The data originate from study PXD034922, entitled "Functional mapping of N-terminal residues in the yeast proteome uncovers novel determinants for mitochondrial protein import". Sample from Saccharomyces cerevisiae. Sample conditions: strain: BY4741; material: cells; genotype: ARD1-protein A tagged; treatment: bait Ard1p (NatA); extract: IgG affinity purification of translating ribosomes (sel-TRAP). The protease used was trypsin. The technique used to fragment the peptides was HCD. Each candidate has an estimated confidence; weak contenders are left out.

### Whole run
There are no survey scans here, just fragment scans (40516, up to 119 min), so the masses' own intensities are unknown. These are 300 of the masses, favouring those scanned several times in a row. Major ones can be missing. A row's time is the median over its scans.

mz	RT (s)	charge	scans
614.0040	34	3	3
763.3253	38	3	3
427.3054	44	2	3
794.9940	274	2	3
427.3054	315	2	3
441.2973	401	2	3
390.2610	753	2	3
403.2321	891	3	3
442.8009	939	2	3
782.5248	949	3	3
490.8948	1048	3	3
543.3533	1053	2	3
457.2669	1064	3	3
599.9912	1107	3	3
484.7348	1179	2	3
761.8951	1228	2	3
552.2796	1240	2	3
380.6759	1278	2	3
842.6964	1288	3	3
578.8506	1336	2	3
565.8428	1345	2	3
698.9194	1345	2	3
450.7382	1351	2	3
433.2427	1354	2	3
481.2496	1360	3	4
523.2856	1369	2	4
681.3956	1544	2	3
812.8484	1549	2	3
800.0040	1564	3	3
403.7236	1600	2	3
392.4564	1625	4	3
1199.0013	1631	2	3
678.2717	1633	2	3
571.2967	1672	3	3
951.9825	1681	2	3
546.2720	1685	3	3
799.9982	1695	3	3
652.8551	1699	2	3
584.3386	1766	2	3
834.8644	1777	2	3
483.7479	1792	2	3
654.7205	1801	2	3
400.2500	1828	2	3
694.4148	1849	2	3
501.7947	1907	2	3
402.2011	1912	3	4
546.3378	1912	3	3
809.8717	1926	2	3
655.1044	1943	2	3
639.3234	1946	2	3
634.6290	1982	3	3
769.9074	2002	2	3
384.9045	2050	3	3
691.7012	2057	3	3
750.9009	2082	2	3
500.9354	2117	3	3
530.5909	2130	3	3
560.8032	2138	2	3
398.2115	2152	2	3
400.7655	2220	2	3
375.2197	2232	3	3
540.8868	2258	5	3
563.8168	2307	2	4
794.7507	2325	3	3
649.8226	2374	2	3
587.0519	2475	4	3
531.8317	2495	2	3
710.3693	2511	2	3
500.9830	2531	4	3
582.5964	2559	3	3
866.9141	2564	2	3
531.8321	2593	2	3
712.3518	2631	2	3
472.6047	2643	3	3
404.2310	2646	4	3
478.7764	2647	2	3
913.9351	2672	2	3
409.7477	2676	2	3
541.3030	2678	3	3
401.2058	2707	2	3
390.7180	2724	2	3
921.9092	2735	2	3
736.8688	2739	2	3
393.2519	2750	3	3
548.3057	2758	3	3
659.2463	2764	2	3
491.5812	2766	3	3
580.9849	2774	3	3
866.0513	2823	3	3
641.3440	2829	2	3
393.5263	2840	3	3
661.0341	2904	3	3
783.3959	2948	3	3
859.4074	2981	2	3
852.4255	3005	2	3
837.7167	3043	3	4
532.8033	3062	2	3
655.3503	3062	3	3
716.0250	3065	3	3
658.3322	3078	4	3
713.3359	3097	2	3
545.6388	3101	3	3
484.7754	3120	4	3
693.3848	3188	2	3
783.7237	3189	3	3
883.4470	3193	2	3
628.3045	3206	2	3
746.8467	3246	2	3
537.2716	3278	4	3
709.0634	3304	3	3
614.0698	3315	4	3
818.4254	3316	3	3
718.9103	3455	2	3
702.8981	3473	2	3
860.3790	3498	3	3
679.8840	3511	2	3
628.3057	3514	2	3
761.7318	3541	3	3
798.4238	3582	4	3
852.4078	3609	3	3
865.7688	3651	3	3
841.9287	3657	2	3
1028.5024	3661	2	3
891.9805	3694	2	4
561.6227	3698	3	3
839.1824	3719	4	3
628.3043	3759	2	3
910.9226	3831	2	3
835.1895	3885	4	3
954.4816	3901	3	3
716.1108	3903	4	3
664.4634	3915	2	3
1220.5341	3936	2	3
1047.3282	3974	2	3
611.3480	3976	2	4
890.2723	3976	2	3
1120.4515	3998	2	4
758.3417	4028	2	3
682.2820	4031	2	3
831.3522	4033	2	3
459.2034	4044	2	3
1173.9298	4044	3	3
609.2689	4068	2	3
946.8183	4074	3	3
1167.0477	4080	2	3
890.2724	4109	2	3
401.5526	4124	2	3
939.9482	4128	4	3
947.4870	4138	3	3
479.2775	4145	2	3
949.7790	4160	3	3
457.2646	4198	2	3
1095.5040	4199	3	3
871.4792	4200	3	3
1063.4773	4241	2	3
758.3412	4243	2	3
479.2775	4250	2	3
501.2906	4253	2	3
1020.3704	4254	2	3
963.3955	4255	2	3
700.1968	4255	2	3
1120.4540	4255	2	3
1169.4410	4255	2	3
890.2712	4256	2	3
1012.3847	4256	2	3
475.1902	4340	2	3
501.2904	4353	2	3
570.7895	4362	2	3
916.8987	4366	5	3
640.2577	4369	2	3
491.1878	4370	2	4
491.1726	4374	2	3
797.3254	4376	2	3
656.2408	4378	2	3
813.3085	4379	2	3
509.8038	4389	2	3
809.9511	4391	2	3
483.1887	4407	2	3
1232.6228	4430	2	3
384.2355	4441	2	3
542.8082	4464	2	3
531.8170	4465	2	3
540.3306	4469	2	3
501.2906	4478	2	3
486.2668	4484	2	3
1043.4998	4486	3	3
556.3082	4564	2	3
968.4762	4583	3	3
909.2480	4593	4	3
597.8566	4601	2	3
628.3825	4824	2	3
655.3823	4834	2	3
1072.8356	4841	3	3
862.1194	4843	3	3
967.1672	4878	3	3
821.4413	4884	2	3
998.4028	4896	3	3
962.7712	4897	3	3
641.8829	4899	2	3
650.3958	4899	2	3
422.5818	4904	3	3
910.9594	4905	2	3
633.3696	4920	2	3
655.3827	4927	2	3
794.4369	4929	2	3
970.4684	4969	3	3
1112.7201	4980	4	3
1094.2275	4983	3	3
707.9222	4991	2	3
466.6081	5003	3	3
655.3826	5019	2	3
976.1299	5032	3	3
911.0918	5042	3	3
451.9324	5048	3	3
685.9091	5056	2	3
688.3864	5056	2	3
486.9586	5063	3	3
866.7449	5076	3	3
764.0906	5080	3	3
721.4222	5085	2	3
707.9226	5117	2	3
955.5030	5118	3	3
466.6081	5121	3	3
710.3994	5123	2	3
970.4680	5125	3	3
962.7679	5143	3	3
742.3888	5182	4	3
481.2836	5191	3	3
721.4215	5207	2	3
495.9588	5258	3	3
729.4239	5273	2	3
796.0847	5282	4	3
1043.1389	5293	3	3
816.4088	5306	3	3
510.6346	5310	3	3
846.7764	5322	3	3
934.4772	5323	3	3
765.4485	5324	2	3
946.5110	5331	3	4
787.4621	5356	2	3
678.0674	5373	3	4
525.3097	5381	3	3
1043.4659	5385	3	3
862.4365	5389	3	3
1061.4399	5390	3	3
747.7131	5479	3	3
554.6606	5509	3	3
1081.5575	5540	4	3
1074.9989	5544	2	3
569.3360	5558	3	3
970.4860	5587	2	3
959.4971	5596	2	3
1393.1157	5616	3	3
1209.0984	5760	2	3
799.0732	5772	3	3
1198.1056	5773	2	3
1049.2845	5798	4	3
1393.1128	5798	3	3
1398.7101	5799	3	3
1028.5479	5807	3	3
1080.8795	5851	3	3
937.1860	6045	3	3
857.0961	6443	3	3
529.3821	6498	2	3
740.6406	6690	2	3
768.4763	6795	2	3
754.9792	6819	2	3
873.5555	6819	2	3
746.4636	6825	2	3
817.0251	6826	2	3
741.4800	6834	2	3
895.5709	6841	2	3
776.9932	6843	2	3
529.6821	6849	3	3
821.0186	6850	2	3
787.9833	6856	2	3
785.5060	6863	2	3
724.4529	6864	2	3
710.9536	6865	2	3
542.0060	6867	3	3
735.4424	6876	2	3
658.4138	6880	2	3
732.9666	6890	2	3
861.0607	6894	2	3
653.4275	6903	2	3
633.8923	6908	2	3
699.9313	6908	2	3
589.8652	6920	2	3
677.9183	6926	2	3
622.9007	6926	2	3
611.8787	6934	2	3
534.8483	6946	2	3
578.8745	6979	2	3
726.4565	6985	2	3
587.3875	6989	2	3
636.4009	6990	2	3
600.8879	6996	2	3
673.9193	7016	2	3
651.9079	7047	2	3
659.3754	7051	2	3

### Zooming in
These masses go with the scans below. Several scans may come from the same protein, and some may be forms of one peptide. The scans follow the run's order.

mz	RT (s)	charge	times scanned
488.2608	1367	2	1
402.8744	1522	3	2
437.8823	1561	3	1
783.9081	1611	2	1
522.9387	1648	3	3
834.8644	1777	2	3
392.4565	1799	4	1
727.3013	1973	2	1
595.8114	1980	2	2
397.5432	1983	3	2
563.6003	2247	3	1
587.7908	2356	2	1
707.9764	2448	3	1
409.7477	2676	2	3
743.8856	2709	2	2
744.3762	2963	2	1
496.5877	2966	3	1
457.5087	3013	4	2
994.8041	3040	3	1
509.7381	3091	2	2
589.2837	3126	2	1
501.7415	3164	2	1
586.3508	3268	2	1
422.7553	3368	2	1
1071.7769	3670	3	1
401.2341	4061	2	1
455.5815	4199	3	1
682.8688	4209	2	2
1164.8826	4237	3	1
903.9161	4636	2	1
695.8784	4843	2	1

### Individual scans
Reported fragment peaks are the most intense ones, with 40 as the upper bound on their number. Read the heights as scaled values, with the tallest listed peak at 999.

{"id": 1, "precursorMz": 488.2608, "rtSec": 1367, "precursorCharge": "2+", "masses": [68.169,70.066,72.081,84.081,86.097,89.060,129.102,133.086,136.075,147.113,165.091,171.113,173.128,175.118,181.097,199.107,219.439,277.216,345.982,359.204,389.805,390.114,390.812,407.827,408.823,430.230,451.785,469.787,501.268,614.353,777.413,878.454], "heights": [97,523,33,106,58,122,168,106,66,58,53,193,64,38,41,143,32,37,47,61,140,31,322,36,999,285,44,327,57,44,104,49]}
Explained peaks: 70.07 -> P immonium; 430.23 -> y4; 171.11 -> a2; 129.10 -> y1-H2O; 199.11 -> b2; 84.08 -> K-NH3 immonium; 777.41 -> y7; 136.08 -> Y immonium; 86.10 -> L/I immonium; 147.11 -> y1; 501.27 -> y5; 878.45 -> y8; 614.35 -> y6; 181.10 -> b2-H2O
Peptide call: PTYLAPGEK - 99%

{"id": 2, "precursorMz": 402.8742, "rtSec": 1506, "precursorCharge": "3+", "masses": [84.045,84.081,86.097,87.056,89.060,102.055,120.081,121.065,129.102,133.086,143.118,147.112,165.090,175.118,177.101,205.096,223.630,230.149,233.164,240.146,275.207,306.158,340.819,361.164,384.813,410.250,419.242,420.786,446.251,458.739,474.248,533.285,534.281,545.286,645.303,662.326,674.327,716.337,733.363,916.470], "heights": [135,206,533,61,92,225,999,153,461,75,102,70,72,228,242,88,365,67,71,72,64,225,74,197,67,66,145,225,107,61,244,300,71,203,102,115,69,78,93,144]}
Explained peaks: 86.10 -> L/I immonium; 533.29 -> y4; 474.25 -> b4; 175.12 -> y1; 306.16 -> y2; 102.06 -> E immonium; 545.29 -> b5; 361.16 -> b3; 419.24 -> y3; 84.05 -> E-H2O immonium; 662.33 -> y5; 446.25 -> a4; 645.30 -> y5-NH3; 733.36 -> y6; 716.34 -> y6-NH3; 240.15 -> b2-CH4SO; 674.33 -> b6; 410.25 -> b4-CH4SO; 87.06 -> N immonium
Peptide call: RM[+15.9949]GIAENLMR - 99%

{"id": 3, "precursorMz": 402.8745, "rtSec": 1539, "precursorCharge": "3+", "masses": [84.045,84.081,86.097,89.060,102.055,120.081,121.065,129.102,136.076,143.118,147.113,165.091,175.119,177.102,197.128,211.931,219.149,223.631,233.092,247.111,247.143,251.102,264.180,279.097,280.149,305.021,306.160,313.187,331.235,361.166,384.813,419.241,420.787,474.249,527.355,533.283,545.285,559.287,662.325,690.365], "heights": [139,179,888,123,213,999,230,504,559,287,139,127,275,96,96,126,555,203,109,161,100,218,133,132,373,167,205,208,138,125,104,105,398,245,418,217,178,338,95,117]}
Same precursor as scan 2. Recurring here: scan 2's b3, b4, b5, y1, y2, y3, y4 and y5.
Explained peaks: 86.10 -> L/I immonium; 175.12 -> y1; 474.25 -> b4; 533.28 -> y4; 102.06 -> E immonium; 306.16 -> y2; 545.29 -> b5; 84.05 -> E-H2O immonium; 361.17 -> b3; 419.24 -> y3; 662.33 -> y5
Peptide call: RM[+15.9949]GIAENLMR - 99%

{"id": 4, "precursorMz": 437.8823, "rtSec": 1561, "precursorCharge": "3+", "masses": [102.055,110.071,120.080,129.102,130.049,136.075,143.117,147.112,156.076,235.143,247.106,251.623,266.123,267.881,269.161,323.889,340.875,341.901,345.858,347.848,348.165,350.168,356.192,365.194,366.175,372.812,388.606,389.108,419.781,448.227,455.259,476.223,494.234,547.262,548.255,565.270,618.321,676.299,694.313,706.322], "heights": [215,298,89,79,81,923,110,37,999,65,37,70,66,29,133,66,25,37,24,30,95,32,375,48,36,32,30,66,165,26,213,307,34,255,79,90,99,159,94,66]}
Explained peaks: 156.08 -> y1; 136.08 -> Y immonium; 356.19 -> y3; 476.22 -> b4-H2O; 110.07 -> H immonium; 547.26 -> b5-H2O; 102.06 -> a1; 455.26 -> y4; 676.30 -> b6-H2O; 269.16 -> y2; 618.32 -> y5; 348.17 -> b3-H2O; 694.31 -> b6; 565.27 -> b5; 266.12 -> int HQ; 365.19 -> int VHQ; 366.18 -> b3; 494.23 -> b4; 350.17 -> int YVS
Peptide call: EVHQAEYVSLH - 99%

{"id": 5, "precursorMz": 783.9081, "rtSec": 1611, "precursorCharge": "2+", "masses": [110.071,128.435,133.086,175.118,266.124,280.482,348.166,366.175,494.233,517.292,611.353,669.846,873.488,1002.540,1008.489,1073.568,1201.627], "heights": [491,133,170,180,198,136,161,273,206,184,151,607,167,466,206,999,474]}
Compared with scan 4, the neutral mass is about 255.18 Da heavier. The peaks in common include scan 4's b3 and b4. Moved by the same mass: that scan's y5 to 873.49 (y7 here).
Explained peaks: 1073.57 -> y9; 669.85 -> y11++; 110.07 -> H immonium; 1201.63 -> y10; 1002.54 -> y8; 366.18 -> b3; 494.23 -> b4; 266.12 -> int HQ; 175.12 -> y1; 873.49 -> y7; 348.17 -> b3-H2O; 611.35 -> y5
Peptide call: EVHQAEYVSLHVR - 99%

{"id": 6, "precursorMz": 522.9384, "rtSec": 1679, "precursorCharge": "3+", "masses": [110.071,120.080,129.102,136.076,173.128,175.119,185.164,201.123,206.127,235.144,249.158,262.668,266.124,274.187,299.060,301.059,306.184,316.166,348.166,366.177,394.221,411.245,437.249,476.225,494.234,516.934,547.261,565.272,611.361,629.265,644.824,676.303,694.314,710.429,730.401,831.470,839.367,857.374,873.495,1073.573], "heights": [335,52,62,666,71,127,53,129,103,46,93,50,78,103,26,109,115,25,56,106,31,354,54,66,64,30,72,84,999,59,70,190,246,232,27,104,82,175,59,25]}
Same neutral mass as scan 5, at another charge. Recurring here: that scan's b3, b4, y1, y5, y7 and y9.
Explained peaks: 611.36 -> y5; 136.08 -> Y immonium; 411.25 -> y3; 110.07 -> H immonium; 694.31 -> b6; 710.43 -> y6; 676.30 -> b6-H2O; 857.37 -> b7; 201.12 -> a2; 175.12 -> y1; 306.18 -> y5++; 366.18 -> b3; 274.19 -> y2; 206.13 -> y3++; 565.27 -> b5; 839.37 -> b7-H2O; 266.12 -> int HQ; 547.26 -> b5-H2O; 476.23 -> b4-H2O; 494.23 -> b4; 873.50 -> y7; 348.17 -> b3-H2O; 437.25 -> y7++; 262.67 -> y4++; 394.22 -> y3-NH3; 516.93 -> parent-H2O+++; 1073.57 -> y9
Peptide call: EVHQAEYVSLHVR - 99%

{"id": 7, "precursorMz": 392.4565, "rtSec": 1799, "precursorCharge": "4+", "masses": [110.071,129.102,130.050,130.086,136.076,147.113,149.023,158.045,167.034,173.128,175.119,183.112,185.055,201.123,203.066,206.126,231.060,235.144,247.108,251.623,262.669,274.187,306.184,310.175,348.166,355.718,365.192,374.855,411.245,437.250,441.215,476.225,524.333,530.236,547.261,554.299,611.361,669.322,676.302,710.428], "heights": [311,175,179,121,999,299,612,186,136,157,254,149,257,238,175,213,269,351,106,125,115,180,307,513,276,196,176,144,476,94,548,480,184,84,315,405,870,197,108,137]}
Same neutral mass as scan 6, at another charge, but 2 min later. The peaks in common include scan 6's y2, y3, y3++, y4++, y5, y5++, y6 and y7++.
Explained peaks: 136.08 -> Y immonium; 611.36 -> y5; 476.23 -> b4-H2O; 411.25 -> y3; 547.26 -> b5-H2O; 110.07 -> H immonium; 306.18 -> y5++; 348.17 -> b3-H2O; 175.12 -> y1; 201.12 -> a2; 206.13 -> y3++; 355.72 -> y6++; 524.33 -> y4; 274.19 -> y2; 365.19 -> int VHQ; 710.43 -> y6; 262.67 -> y4++; 676.30 -> b6-H2O; 437.25 -> y7++
Peptide call: EVHQAEYVSLHVR - 99%

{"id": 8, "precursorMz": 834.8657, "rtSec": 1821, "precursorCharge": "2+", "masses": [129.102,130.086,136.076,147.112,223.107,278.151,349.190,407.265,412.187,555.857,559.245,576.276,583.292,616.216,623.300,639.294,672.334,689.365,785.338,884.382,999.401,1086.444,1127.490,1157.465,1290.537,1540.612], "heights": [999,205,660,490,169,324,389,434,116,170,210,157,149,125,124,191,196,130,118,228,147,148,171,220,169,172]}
Explained peaks: 129.10 -> y1-H2O; 136.08 -> Y immonium; 147.11 -> y1; 349.19 -> y3; 278.15 -> y2; 884.38 -> y8; 1157.47 -> b10; 130.09 -> y1-NH3; 1540.61 -> y13; 1290.54 -> y11; 583.29 -> y5; 1086.44 -> b9; 999.40 -> y9; 785.34 -> b6
Peptide call: KSYYQDGEDAYAMK - 99%

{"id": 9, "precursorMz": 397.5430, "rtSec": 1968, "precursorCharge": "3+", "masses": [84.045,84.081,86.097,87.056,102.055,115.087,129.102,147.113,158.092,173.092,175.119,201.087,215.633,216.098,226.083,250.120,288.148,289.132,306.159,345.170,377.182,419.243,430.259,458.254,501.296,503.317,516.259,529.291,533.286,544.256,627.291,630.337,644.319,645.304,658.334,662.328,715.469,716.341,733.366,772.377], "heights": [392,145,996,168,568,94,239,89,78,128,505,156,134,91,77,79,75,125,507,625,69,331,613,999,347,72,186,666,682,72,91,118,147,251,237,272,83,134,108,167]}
Against scan 2, this peptide measures about 15.99 Da lighter. The peaks in common include scan 2's y1, y2, y3, y4, y5 and y6. Shifted by that mass: scan 2's b3 to 345.17, b4 to 458.25, b5 to 529.29, b6 to 658.33.
Explained peaks: 458.25 -> b4; 86.10 -> L/I immonium; 533.29 -> y4; 529.29 -> b5; 345.17 -> b3; 430.26 -> a4; 102.06 -> E immonium; 306.16 -> y2; 175.12 -> y1; 84.05 -> E-H2O immonium; 501.30 -> a5; 419.24 -> y3; 662.33 -> y5; 645.30 -> y5-NH3; 658.33 -> b6; 516.26 -> y4-NH3; 87.06 -> N immonium; 772.38 -> b7; 201.09 -> int AE; 644.32 -> y5-H2O; 716.34 -> y6-NH3; 173.09 -> int AE-CO; 289.13 -> y2-NH3; 630.34 -> a6; 733.37 -> y6; 158.09 -> y1-NH3; 288.15 -> b2
Peptide call: RMGIAENLMR - 99%

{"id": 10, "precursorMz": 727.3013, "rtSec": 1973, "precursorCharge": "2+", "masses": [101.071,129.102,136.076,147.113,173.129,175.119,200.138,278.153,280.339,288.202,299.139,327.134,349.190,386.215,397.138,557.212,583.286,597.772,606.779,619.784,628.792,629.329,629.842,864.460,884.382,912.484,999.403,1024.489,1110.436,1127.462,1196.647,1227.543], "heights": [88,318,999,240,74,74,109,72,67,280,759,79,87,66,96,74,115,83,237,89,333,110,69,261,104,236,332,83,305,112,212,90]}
Relative to scan 8, this peptide measures about 215.13 Da lighter. Shared peaks include scan 8's y1, y2, y3, y5, y8 and y9.
Explained peaks: 136.08 -> Y immonium; 299.14 -> a2; 999.40 -> y9; 129.10 -> y1-H2O; 1110.44 -> y10-NH3; 147.11 -> y1; 583.29 -> y5; 1127.46 -> y10; 884.38 -> y8; 101.07 -> Q immonium; 349.19 -> y3; 327.13 -> b2; 278.15 -> y2
Peptide call: YYQDGEDAYAMK - 99%

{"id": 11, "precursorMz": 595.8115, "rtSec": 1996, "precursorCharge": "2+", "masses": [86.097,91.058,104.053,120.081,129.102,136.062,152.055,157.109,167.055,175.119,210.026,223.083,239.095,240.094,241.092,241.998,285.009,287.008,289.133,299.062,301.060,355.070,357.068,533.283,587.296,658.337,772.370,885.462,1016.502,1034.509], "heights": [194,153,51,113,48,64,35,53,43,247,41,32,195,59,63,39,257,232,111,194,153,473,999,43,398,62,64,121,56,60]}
The same neutral mass as scan 9, in a different charge state and at about the same time. The peaks in common include scan 9's b6, b7, y1 and y4.
Explained peaks: 587.30 -> parent-NH3++; 175.12 -> y1; 86.10 -> L/I immonium; 885.46 -> b8; 289.13 -> y2-NH3; 772.37 -> b7; 658.34 -> b6; 1034.51 -> y9; 1016.50 -> b9; 157.11 -> y1-H2O; 104.05 -> M immonium; 533.28 -> y4
Peptide call: RMGIAENLMR - 99%

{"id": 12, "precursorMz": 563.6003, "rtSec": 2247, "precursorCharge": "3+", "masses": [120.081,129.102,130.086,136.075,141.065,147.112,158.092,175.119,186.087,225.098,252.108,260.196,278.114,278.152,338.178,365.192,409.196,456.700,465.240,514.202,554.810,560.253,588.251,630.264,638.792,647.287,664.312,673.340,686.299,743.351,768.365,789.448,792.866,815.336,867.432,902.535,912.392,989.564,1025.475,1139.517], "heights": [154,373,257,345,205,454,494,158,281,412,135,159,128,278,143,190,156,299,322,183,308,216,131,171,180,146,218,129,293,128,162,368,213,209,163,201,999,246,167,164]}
Explained peaks: 912.39 -> y7; 158.09 -> a2; 147.11 -> y1; 129.10 -> y1-H2O; 136.08 -> Y immonium; 456.70 -> y7++; 686.30 -> y5; 186.09 -> b2; 278.15 -> y2; 130.09 -> y1-NH3; 664.31 -> b6; 815.34 -> y6; 365.19 -> int NLH; 638.79 -> y10++; 1025.48 -> y8; 1139.52 -> y9; 409.20 -> y3; 647.29 -> b6-NH3; 252.11 -> int HN; 278.11 -> y4-NH3++; 743.35 -> y12-H2O++
Peptide call: NANLHNLPENYMMK - 99%

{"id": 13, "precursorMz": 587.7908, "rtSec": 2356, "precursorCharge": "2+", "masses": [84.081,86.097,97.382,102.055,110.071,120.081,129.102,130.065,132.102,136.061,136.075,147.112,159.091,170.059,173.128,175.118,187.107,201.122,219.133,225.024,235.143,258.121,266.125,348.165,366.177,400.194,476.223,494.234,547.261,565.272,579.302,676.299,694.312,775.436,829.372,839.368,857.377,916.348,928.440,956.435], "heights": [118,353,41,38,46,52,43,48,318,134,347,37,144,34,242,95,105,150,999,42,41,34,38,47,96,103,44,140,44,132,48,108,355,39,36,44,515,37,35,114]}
Against scan 4, the neutral mass is about 137.06 Da lighter. Shared peaks include that scan's b3, b4, b5 and b6. Moved by the same mass: that scan's y2 to 132.10 (y1 here), y3 to 219.13 (y2 here).
Explained peaks: 219.13 -> y2; 857.38 -> b7; 694.31 -> b6; 86.10 -> L/I immonium; 136.08 -> Y immonium; 132.10 -> y1; 201.12 -> a2; 494.23 -> b4; 565.27 -> b5; 676.30 -> b6-H2O; 187.11 -> int VS; 366.18 -> b3; 348.17 -> b3-H2O; 110.07 -> H immonium; 547.26 -> b5-H2O; 476.22 -> b4-H2O; 839.37 -> b7-H2O; 266.13 -> int HQ; 102.06 -> a1
Peptide call: EVHQAEYVSL - 99%

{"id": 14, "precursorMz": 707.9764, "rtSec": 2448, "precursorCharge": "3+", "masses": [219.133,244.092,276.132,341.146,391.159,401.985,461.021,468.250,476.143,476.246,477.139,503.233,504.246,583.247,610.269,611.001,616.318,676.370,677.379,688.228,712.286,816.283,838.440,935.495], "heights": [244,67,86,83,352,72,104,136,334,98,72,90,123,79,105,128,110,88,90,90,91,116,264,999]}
Explained peaks: 935.50 -> y9; 476.14 -> b4; 838.44 -> y8; 219.13 -> y2; 468.25 -> y9++; 816.28 -> b7; 616.32 -> int PPNGHI; 712.29 -> int PDQQNE; 688.23 -> b6; 503.23 -> int PPNGH; 341.15 -> int PDQ; 583.25 -> int PDQQN; 244.09 -> int DQ
Peptide call: MNDDPDQQNEPPNGHITSL - 90%

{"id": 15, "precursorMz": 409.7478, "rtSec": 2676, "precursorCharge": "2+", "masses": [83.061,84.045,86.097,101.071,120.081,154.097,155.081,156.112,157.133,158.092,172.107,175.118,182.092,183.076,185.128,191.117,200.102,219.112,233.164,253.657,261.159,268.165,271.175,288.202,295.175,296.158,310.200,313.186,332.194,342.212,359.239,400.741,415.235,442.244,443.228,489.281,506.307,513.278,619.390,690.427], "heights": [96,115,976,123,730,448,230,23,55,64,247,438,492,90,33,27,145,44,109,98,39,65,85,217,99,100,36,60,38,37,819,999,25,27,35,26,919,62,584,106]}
Explained peaks: 400.74 -> parent-H2O++; 86.10 -> L/I immonium; 506.31 -> y4; 359.24 -> y3; 120.08 -> F immonium; 619.39 -> y5; 182.09 -> b2-H2O; 175.12 -> y1; 172.11 -> a2; 288.20 -> y2; 200.10 -> b2; 101.07 -> a1; 84.05 -> Q-NH3 immonium; 233.16 -> int LF-CO; 690.43 -> y6; 296.16 -> b3-NH3; 295.18 -> b3-H2O; 253.66 -> y4++; 183.08 -> b2-NH3; 271.18 -> y2-NH3; 158.09 -> y1-NH3; 513.28 -> b5-H2O; 313.19 -> b3; 157.13 -> int AL-CO; 219.11 -> int FA; 261.16 -> int LF; 332.19 -> int ALF; 342.21 -> y3-NH3; 310.20 -> y5++; 443.23 -> b4-NH3; 185.13 -> int AL; 191.12 -> int FA-CO; 442.24 -> b4-H2O; 489.28 -> y4-NH3
Peptide call: QALFALR - 99%

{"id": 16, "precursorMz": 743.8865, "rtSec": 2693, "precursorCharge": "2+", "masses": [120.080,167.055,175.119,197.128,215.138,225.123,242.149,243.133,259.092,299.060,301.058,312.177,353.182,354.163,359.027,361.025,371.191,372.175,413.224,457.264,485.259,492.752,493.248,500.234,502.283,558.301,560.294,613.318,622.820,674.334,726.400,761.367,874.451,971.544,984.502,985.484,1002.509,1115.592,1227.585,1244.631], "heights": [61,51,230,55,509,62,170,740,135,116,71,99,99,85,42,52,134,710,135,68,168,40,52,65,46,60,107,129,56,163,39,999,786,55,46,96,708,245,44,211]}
Explained peaks: 761.37 -> y6; 874.45 -> y7; 243.13 -> b2; 372.18 -> b3; 1002.51 -> y8; 215.14 -> a2; 1115.59 -> y9; 175.12 -> y1; 1244.63 -> y10; 242.15 -> int LQ; 485.26 -> b4; 674.33 -> y5; 413.22 -> y3; 259.09 -> int EE; 371.19 -> int ELQ; 613.32 -> b5; 560.29 -> y4; 312.18 -> y2; 353.18 -> int ELQ-H2O; 985.48 -> y8-NH3; 354.16 -> b3-H2O; 457.26 -> a4; 500.23 -> int EELQ; 225.12 -> b2-H2O; 120.08 -> F immonium; 558.30 -> y9++; 622.82 -> y10++; 493.25 -> y8-NH3++; 984.50 -> y8-H2O; 492.75 -> y8-H2O++; 726.40 -> b6
Peptide call: LEELQISNFTHR - 99%

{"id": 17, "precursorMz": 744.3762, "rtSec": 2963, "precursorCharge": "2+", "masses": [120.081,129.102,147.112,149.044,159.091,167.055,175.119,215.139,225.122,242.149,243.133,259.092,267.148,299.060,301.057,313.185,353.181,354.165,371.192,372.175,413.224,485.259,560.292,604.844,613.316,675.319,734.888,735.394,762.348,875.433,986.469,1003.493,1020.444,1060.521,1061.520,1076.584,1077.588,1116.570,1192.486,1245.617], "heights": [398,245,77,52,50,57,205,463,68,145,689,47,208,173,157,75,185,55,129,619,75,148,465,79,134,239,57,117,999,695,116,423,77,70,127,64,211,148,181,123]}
Against scan 16, this peptide measures about 0.98 Da heavier. The peaks in common include that scan's b2, b3, b4, b5, y1, y3 and y4. Moved by the same mass: scan 16's y5 to 675.32, y6 to 762.35, y7 to 875.43, y8 to 1003.49, y9 to 1116.57.
Explained peaks: 762.35 -> y6; 875.43 -> y7; 243.13 -> b2; 372.18 -> b3; 560.29 -> y4; 215.14 -> a2; 1003.49 -> y8; 120.08 -> F immonium; 675.32 -> y5; 175.12 -> y1; 353.18 -> int ELQ-H2O; 1116.57 -> y9; 485.26 -> b4; 242.15 -> int LQ; 613.32 -> b5; 371.19 -> int ELQ; 1245.62 -> y10; 986.47 -> y8-NH3; 413.22 -> y3; 225.12 -> b2-H2O; 354.17 -> b3-H2O; 259.09 -> int EE
Peptide call: LEELQISN[+0.9840]FTHR - 99%

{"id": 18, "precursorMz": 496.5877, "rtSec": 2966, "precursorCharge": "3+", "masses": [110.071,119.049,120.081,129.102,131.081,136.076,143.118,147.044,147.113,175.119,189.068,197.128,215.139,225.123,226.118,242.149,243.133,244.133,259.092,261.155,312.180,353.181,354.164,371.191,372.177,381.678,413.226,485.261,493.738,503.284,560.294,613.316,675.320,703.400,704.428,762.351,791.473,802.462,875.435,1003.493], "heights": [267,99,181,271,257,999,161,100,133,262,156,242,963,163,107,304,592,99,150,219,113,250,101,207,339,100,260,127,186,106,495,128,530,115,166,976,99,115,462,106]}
Same neutral mass as scan 17, in a different charge state and at about the same time. Shared peaks include that scan's b5, y1, y3, y4, y5, y6, y7 and y8.
Explained peaks: 762.35 -> y6; 215.14 -> a2; 243.13 -> b2; 675.32 -> y5; 560.29 -> y4; 875.44 -> y7; 372.18 -> b3; 242.15 -> int LQ; 110.07 -> H immonium; 175.12 -> y1; 413.23 -> y3; 353.18 -> int ELQ-H2O; 371.19 -> int ELQ; 493.74 -> y8-NH3++; 120.08 -> F immonium; 225.12 -> b2-H2O; 259.09 -> int EE; 613.32 -> b5; 485.26 -> b4; 312.18 -> y2; 1003.49 -> y8; 354.16 -> b3-H2O; 381.68 -> y6++
Peptide call: LEELQISN[+0.9840]FTHR - 99%

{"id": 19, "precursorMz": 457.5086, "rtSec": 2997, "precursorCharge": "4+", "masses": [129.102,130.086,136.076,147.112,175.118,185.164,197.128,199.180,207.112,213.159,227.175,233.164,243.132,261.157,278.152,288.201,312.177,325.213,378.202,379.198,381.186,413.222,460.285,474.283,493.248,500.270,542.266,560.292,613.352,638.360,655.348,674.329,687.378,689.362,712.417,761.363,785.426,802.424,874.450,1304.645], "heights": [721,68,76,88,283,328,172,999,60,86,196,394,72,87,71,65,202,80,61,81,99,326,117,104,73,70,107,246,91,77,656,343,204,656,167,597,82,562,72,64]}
Compared with scan 16, this peptide measures about 340.25 Da heavier. Shared peaks include scan 16's y1, y2, y3, y4, y5, y6 and y7. Shifted by that mass: that scan's b3 to 712.42 (b6 here).
Explained peaks: 761.36 -> y6; 674.33 -> y5; 185.16 -> a2; 413.22 -> y3; 175.12 -> y1; 560.29 -> y4; 312.18 -> y2; 712.42 -> b6; 381.19 -> y6++; 213.16 -> b2; 493.25 -> y8-NH3++; 874.45 -> y7; 500.27 -> int KLEE
Peptide call: VLKLEELQISNFTHR - 99%

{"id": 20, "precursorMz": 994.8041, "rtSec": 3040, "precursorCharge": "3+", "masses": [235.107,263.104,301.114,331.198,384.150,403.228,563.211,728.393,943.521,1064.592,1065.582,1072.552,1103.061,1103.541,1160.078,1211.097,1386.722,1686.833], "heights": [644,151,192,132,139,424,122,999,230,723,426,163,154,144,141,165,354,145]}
Explained peaks: 728.39 -> y7; 235.11 -> a2; 403.23 -> y4; 1386.72 -> y13; 943.52 -> y9; 301.11 -> int N[+0.9840]GQ; 1072.55 -> y10; 263.10 -> b2; 1686.83 -> y16; 563.21 -> b5
Peptide call: DFN[+0.9840]GQTNSTSEISNVSNLESKPLDANAK isolated at M+1 - 65%; DFNGQTNSTSEISN[+0.9840]VSNLESKPLDANAK isolated at M+1 - 15%; DFNGQTN[+0.9840]STSEISNVSNLESKPLDANAK isolated at M+1 - 5%

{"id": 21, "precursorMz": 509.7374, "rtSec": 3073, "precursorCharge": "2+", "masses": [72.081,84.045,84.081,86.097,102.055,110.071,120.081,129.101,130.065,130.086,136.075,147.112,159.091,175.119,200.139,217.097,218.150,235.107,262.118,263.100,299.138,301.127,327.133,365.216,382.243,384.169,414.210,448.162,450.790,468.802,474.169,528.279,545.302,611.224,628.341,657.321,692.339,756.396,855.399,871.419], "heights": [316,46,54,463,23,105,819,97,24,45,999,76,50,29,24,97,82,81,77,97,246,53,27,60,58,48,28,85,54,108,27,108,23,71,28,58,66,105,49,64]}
Explained peaks: 136.08 -> Y immonium; 86.10 -> L/I immonium; 299.14 -> a2; 110.07 -> H immonium; 448.16 -> int M[+15.9949]YH; 611.22 -> int YM[+15.9949]YH; 692.34 -> y5; 382.24 -> y3; 301.13 -> int YH; 855.40 -> y6; 628.34 -> y5-CH4SO; 414.21 -> int YHI; 474.17 -> b3; 327.13 -> b2; 545.30 -> y4
Peptide call: YYM[+15.9949]YHIL - 60%

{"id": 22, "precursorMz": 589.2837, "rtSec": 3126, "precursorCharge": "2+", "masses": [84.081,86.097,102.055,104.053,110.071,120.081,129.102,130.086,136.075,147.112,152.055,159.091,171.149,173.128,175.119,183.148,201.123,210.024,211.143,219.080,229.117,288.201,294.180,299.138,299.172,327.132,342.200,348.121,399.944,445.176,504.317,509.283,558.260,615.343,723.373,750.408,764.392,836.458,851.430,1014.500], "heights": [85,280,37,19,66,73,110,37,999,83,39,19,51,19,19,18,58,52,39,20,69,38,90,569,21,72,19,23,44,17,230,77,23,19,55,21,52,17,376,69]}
Explained peaks: 136.08 -> Y immonium; 299.14 -> a2; 851.43 -> y7; 86.10 -> L/I immonium; 504.32 -> y4; 129.10 -> y1-H2O; 294.18 -> y2; 84.08 -> K-NH3 immonium; 147.11 -> y1; 120.08 -> F immonium; 327.13 -> b2; 1014.50 -> y8; 764.39 -> y6; 211.14 -> int PI; 130.09 -> y1-NH3; 102.06 -> E immonium; 348.12 -> int SME; 219.08 -> int SM; 615.34 -> y5-H2O; 104.05 -> M immonium; 183.15 -> int PI-CO; 445.18 -> int SMEP
Peptide call: YYSMEPIFK - 99%

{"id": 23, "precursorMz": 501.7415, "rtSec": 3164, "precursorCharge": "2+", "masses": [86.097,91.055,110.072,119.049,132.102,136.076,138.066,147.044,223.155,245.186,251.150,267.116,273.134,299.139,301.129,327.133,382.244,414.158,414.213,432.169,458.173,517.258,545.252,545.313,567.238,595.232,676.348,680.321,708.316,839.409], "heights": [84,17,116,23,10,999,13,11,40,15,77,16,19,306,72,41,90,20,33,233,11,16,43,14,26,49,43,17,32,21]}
Explained peaks: 136.08 -> Y immonium; 299.14 -> a2; 432.17 -> int MYH; 110.07 -> H immonium; 382.24 -> y3; 86.10 -> L/I immonium; 251.15 -> int HI; 301.13 -> int YH; 595.23 -> int YMYH; 545.25 -> int MYHI; 676.35 -> y5; 327.13 -> b2; 223.16 -> int HI-CO; 414.21 -> int YHI; 839.41 -> y6; 273.13 -> int YH-CO; 245.19 -> y2; 545.31 -> y4; 458.17 -> b3; 132.10 -> y1
Peptide call: YYMYHIL - 95%

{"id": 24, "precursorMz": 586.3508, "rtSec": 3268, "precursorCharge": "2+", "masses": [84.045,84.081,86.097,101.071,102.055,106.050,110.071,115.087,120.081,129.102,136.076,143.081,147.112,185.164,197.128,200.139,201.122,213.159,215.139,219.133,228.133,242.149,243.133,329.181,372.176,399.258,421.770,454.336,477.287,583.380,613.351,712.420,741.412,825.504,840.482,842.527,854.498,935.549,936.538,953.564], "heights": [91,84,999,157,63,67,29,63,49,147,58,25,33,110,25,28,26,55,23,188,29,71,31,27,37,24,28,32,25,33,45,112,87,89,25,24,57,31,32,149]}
Against scan 19, this peptide measures about 655.32 Da lighter. The peaks in common include scan 19's b2 and b6. Moved by the same mass: scan 19's y6 to 106.05 (y1 here), y7 to 219.13 (y2 here).
Explained peaks: 86.10 -> L/I immonium; 219.13 -> y2; 101.07 -> Q immonium; 953.56 -> b8; 712.42 -> b6; 185.16 -> a2; 84.05 -> E-H2O immonium; 825.50 -> b7; 84.08 -> K-NH3 immonium; 242.15 -> int LQ; 106.05 -> y1; 102.06 -> E immonium; 213.16 -> b2; 372.18 -> int LEE; 583.38 -> b5; 936.54 -> b8-NH3; 454.34 -> b4; 935.55 -> b8-H2O; 243.13 -> int LE; 329.18 -> y3-H2O; 201.12 -> y2-H2O; 477.29 -> b8++; 215.14 -> int LE-CO
Peptide call: VLKLEELQIS - 99%

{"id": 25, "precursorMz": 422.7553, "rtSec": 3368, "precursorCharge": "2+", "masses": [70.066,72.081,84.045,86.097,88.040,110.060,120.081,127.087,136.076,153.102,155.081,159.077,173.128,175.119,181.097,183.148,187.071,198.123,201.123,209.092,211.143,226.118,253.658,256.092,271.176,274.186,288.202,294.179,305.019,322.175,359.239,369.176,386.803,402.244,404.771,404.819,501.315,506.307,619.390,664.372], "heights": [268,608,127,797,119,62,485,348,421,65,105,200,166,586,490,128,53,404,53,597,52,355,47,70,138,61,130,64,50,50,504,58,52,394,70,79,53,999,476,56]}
Relative to scan 15, this peptide measures about 26.01 Da heavier. Shared peaks include scan 15's y1, y2, y3, y4, y4++ and y5. Shifted by that mass: scan 15's b2 to 226.12.
Explained peaks: 506.31 -> y4; 86.10 -> L/I immonium; 209.09 -> b2-NH3; 175.12 -> y1; 359.24 -> y3; 120.08 -> F immonium; 619.39 -> y5; 198.12 -> a2; 226.12 -> b2; 127.09 -> a1; 271.18 -> y2-NH3; 288.20 -> y2; 84.05 -> Q-NH3 immonium; 155.08 -> b1; 322.18 -> b3-NH3; 253.66 -> y4++
Peptide call: [+26.0157]-QALFALR - 85%

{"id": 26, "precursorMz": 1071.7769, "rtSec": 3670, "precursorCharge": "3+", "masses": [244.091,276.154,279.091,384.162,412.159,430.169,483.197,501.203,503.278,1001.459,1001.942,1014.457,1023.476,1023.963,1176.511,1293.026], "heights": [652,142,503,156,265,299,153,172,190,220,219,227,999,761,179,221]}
Explained peaks: 244.09 -> b2; 430.17 -> b3; 412.16 -> b3-H2O; 503.28 -> y4; 501.20 -> b4; 483.20 -> b4-H2O; 276.15 -> y2
Peptide call: ENWAEYAMESNFDENDDETEKYNIEK - 60%

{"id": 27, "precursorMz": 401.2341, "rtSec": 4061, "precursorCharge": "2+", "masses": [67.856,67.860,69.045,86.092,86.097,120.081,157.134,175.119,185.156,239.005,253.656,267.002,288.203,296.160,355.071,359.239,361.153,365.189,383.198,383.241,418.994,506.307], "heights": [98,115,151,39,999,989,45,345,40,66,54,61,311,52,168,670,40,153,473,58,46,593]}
Relative to scan 15, this peptide measures about 17.03 Da lighter. Recurring here: that scan's y1, y2, y3, y4 and y4++. Shifted by that mass: scan 15's b3 to 296.16.
Explained peaks: 86.10 -> L/I immonium; 120.08 -> F immonium; 359.24 -> y3; 506.31 -> y4; 175.12 -> y1; 288.20 -> y2; 253.66 -> y4++; 296.16 -> b3
Peptide call: [-17.0265]-QALFALR - 95%

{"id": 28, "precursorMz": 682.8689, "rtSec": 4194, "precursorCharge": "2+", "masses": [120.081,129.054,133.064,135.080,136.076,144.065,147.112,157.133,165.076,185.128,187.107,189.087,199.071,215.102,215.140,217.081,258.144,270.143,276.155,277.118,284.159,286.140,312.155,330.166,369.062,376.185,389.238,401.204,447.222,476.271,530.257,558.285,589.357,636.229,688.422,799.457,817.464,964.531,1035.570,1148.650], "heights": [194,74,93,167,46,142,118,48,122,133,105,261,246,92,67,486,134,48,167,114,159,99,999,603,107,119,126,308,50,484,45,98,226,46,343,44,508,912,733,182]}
Explained peaks: 312.16 -> b3-H2O; 964.53 -> y8; 1035.57 -> y9; 330.17 -> b3; 817.46 -> y7; 217.08 -> b2; 476.27 -> y4; 688.42 -> y6; 401.20 -> b4; 189.09 -> a2; 199.07 -> b2-H2O; 589.36 -> y5; 120.08 -> F immonium; 1148.65 -> y10; 276.16 -> y2; 258.14 -> y2-H2O; 185.13 -> int LA; 389.24 -> y3; 376.19 -> int FEV; 147.11 -> y1; 277.12 -> int FE; 215.14 -> int TL; 447.22 -> int AFEV; 157.13 -> int LA-CO; 530.26 -> b5-H2O; 799.46 -> y7-H2O
Peptide call: DTLAFEVLSIEK - 99%

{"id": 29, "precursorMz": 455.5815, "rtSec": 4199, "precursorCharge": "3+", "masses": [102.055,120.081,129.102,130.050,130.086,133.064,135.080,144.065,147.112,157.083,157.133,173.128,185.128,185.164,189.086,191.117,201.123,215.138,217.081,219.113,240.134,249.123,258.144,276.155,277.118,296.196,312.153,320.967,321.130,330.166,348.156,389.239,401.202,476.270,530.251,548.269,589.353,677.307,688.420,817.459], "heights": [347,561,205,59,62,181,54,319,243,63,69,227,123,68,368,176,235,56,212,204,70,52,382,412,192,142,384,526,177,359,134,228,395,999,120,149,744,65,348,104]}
The same neutral mass as scan 28, in a different charge state and at about the same time. Recurring here: scan 28's b4, y1, y2, y3, y4, y5, y6 and y7.
Explained peaks: 476.27 -> y4; 589.35 -> y5; 120.08 -> F immonium; 276.16 -> y2; 401.20 -> b4; 312.15 -> b3-H2O; 258.14 -> y2-H2O; 189.09 -> a2; 330.17 -> b3; 688.42 -> y6; 102.06 -> E immonium; 147.11 -> y1; 201.12 -> int LS; 389.24 -> y3; 173.13 -> int LS-CO; 217.08 -> b2; 129.10 -> y1-H2O; 219.11 -> int AF; 277.12 -> int FE; 191.12 -> int AF-CO; 548.27 -> b5; 348.16 -> int AFE; 185.13 -> int LA; 817.46 -> y7; 157.13 -> int LA-CO; 677.31 -> b6; 130.09 -> y1-NH3; 215.14 -> int TL; 249.12 -> int FE-CO
Peptide call: DTLAFEVLSIEK - 99%

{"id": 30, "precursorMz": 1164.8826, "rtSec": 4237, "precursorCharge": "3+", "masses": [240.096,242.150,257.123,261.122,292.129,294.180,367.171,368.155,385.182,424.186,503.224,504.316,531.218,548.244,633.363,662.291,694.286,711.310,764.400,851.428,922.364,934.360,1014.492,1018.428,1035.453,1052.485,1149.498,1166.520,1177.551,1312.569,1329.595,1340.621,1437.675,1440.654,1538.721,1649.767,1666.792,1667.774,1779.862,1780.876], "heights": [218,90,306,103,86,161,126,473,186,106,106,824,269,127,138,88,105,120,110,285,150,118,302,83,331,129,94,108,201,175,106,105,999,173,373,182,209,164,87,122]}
Compared with scan 22, this peptide measures about 2315.07 Da heavier. Recurring here: scan 22's y2, y4, y6, y7 and y8.
Explained peaks: 1437.68 -> y11; 504.32 -> y4; 368.16 -> b3-NH3; 1538.72 -> y12; 1035.45 -> b8-NH3; 257.12 -> b2; 1014.49 -> y8; 851.43 -> y7; 531.22 -> b4-NH3; 240.10 -> b2-NH3; 1666.79 -> y13; 1177.55 -> y9; 385.18 -> b3; 1649.77 -> y13-NH3; 1312.57 -> b10-NH3; 294.18 -> y2; 922.36 -> b7-NH3; 633.36 -> y5; 1052.49 -> b8; 548.24 -> b4; 367.17 -> b3-H2O; 1780.88 -> y14 isotope; 711.31 -> b5; 764.40 -> y6; 1166.52 -> b9; 424.19 -> int PYY; 1329.60 -> b10; 694.29 -> b5-NH3; 1340.62 -> y10; 261.12 -> int PY; 1149.50 -> b9-NH3; 242.15 -> int QL; 662.29 -> y10-NH3++; 1779.86 -> y14; 292.13 -> int QY
Peptide call: QQQYYNNINYQQQLQTPYYYSMEPIFK - 99%

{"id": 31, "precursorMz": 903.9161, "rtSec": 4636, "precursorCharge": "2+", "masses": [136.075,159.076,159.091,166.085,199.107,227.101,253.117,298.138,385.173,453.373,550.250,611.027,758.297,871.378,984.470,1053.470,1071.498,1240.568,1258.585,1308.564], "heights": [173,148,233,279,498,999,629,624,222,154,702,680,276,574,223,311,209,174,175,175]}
Explained peaks: 227.10 -> int PE; 550.25 -> y5; 253.12 -> y2; 298.14 -> int PEA; 871.38 -> b6; 199.11 -> int PE-CO; 1053.47 -> b8-H2O; 166.09 -> y1; 758.30 -> b5; 159.09 -> W immonium; 984.47 -> b7; 385.17 -> int PEAS; 1071.50 -> b8; 136.08 -> Y immonium; 159.08 -> int AS
Peptide call: YYMYHILSWPEASF - 99%

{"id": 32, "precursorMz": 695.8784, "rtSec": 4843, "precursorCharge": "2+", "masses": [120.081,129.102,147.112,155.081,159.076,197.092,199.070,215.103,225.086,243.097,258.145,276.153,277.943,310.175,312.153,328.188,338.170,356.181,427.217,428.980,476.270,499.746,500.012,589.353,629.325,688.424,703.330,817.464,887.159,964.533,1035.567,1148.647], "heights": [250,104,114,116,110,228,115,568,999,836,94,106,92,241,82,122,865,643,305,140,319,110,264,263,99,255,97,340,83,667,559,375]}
Against scan 28, this peptide measures about 26.02 Da heavier. The peaks in common include that scan's y2, y4, y5, y6, y7, y8, y9 and y10. Moved by the same mass: that scan's b2 to 243.10, b3 to 356.18, b4 to 427.22.
Explained peaks: 225.09 -> b2-H2O; 338.17 -> b3-H2O; 243.10 -> b2; 964.53 -> y8; 356.18 -> b3; 215.10 -> a2; 1035.57 -> y9; 1148.65 -> y10; 817.46 -> y7; 476.27 -> y4; 427.22 -> b4; 589.35 -> y5; 688.42 -> y6; 120.08 -> F immonium; 328.19 -> a3; 147.11 -> y1; 276.15 -> y2; 129.10 -> y1-H2O; 703.33 -> b6; 258.15 -> y2-H2O
Peptide call: [+26.0157]-DTLAFEVLSIEK - 85%

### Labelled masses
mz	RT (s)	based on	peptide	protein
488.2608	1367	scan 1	PTYLAPGEK	ARD1
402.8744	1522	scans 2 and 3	RM[+15.9949]GIAENLMR	ARD1
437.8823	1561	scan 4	EVHQAEYVSLH	ARD1
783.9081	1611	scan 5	EVHQAEYVSLHVR	ARD1
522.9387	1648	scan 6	EVHQAEYVSLHVR	ARD1
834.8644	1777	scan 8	KSYYQDGEDAYAMK	ARD1
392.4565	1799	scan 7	EVHQAEYVSLHVR	ARD1
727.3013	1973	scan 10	YYQDGEDAYAMK	ARD1
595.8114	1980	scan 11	RMGIAENLMR	ARD1
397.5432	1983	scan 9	RMGIAENLMR	ARD1
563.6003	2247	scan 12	NANLHNLPENYMMK	ARD1
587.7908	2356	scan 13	EVHQAEYVSL	ARD1
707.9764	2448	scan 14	MNDDPDQQNEPPNGHITSL	ARD1
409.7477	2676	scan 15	QALFALR	ARD1
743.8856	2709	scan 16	LEELQISNFTHR	ARD1
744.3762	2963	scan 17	LEELQISN[+0.9840]FTHR	ARD1
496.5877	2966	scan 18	LEELQISN[+0.9840]FTHR	ARD1
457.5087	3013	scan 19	VLKLEELQISNFTHR	ARD1
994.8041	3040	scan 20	DFN[+0.9840]GQTNSTSEISNVSNLESKPLDANAK isolated at M+1 (uncertain)	SLF1
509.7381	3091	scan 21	YYM[+15.9949]YHIL (uncertain)	ARD1, if the peptide is right
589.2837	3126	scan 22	YYSMEPIFK	SLF1
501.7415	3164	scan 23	YYMYHIL	ARD1
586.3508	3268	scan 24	VLKLEELQIS	ARD1
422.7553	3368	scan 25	[+26.0157]-QALFALR	ARD1
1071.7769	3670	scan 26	ENWAEYAMESNFDENDDETEKYNIEK (uncertain)	SLF1, if the peptide is right
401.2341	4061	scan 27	[-17.0265]-QALFALR	ARD1
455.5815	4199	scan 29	DTLAFEVLSIEK	ARD1
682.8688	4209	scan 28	DTLAFEVLSIEK	ARD1
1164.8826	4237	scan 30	QQQYYNNINYQQQLQTPYYYSMEPIFK	SLF1
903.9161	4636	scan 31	YYMYHILSWPEASF	ARD1
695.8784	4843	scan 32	[+26.0157]-DTLAFEVLSIEK	ARD1

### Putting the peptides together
- Scans 1, 2, 3, 4, 5, 6, 7, 8, 9, 10, 11, 12, 13, 14, 15, 16, 17, 18, 19, 23, 24, 25, 27, 28, 29, 31 and 32: 16 peptides of N-terminal acetyltransferase A complex catalytic subunit ARD1 (ARD1, P07347). These scans cover residues 18-45, 83-91, 100-118, 126-155, 167-191 and 193-207 of its 238 residues. Scan 21 may belong here too.
- Scans 20, 22 and 30: 3 peptides of Protein SLF1 (SLF1, Q12034). These scans cover residues 125-152 and 244-270 of its 447 residues. Scan 26 may belong here too.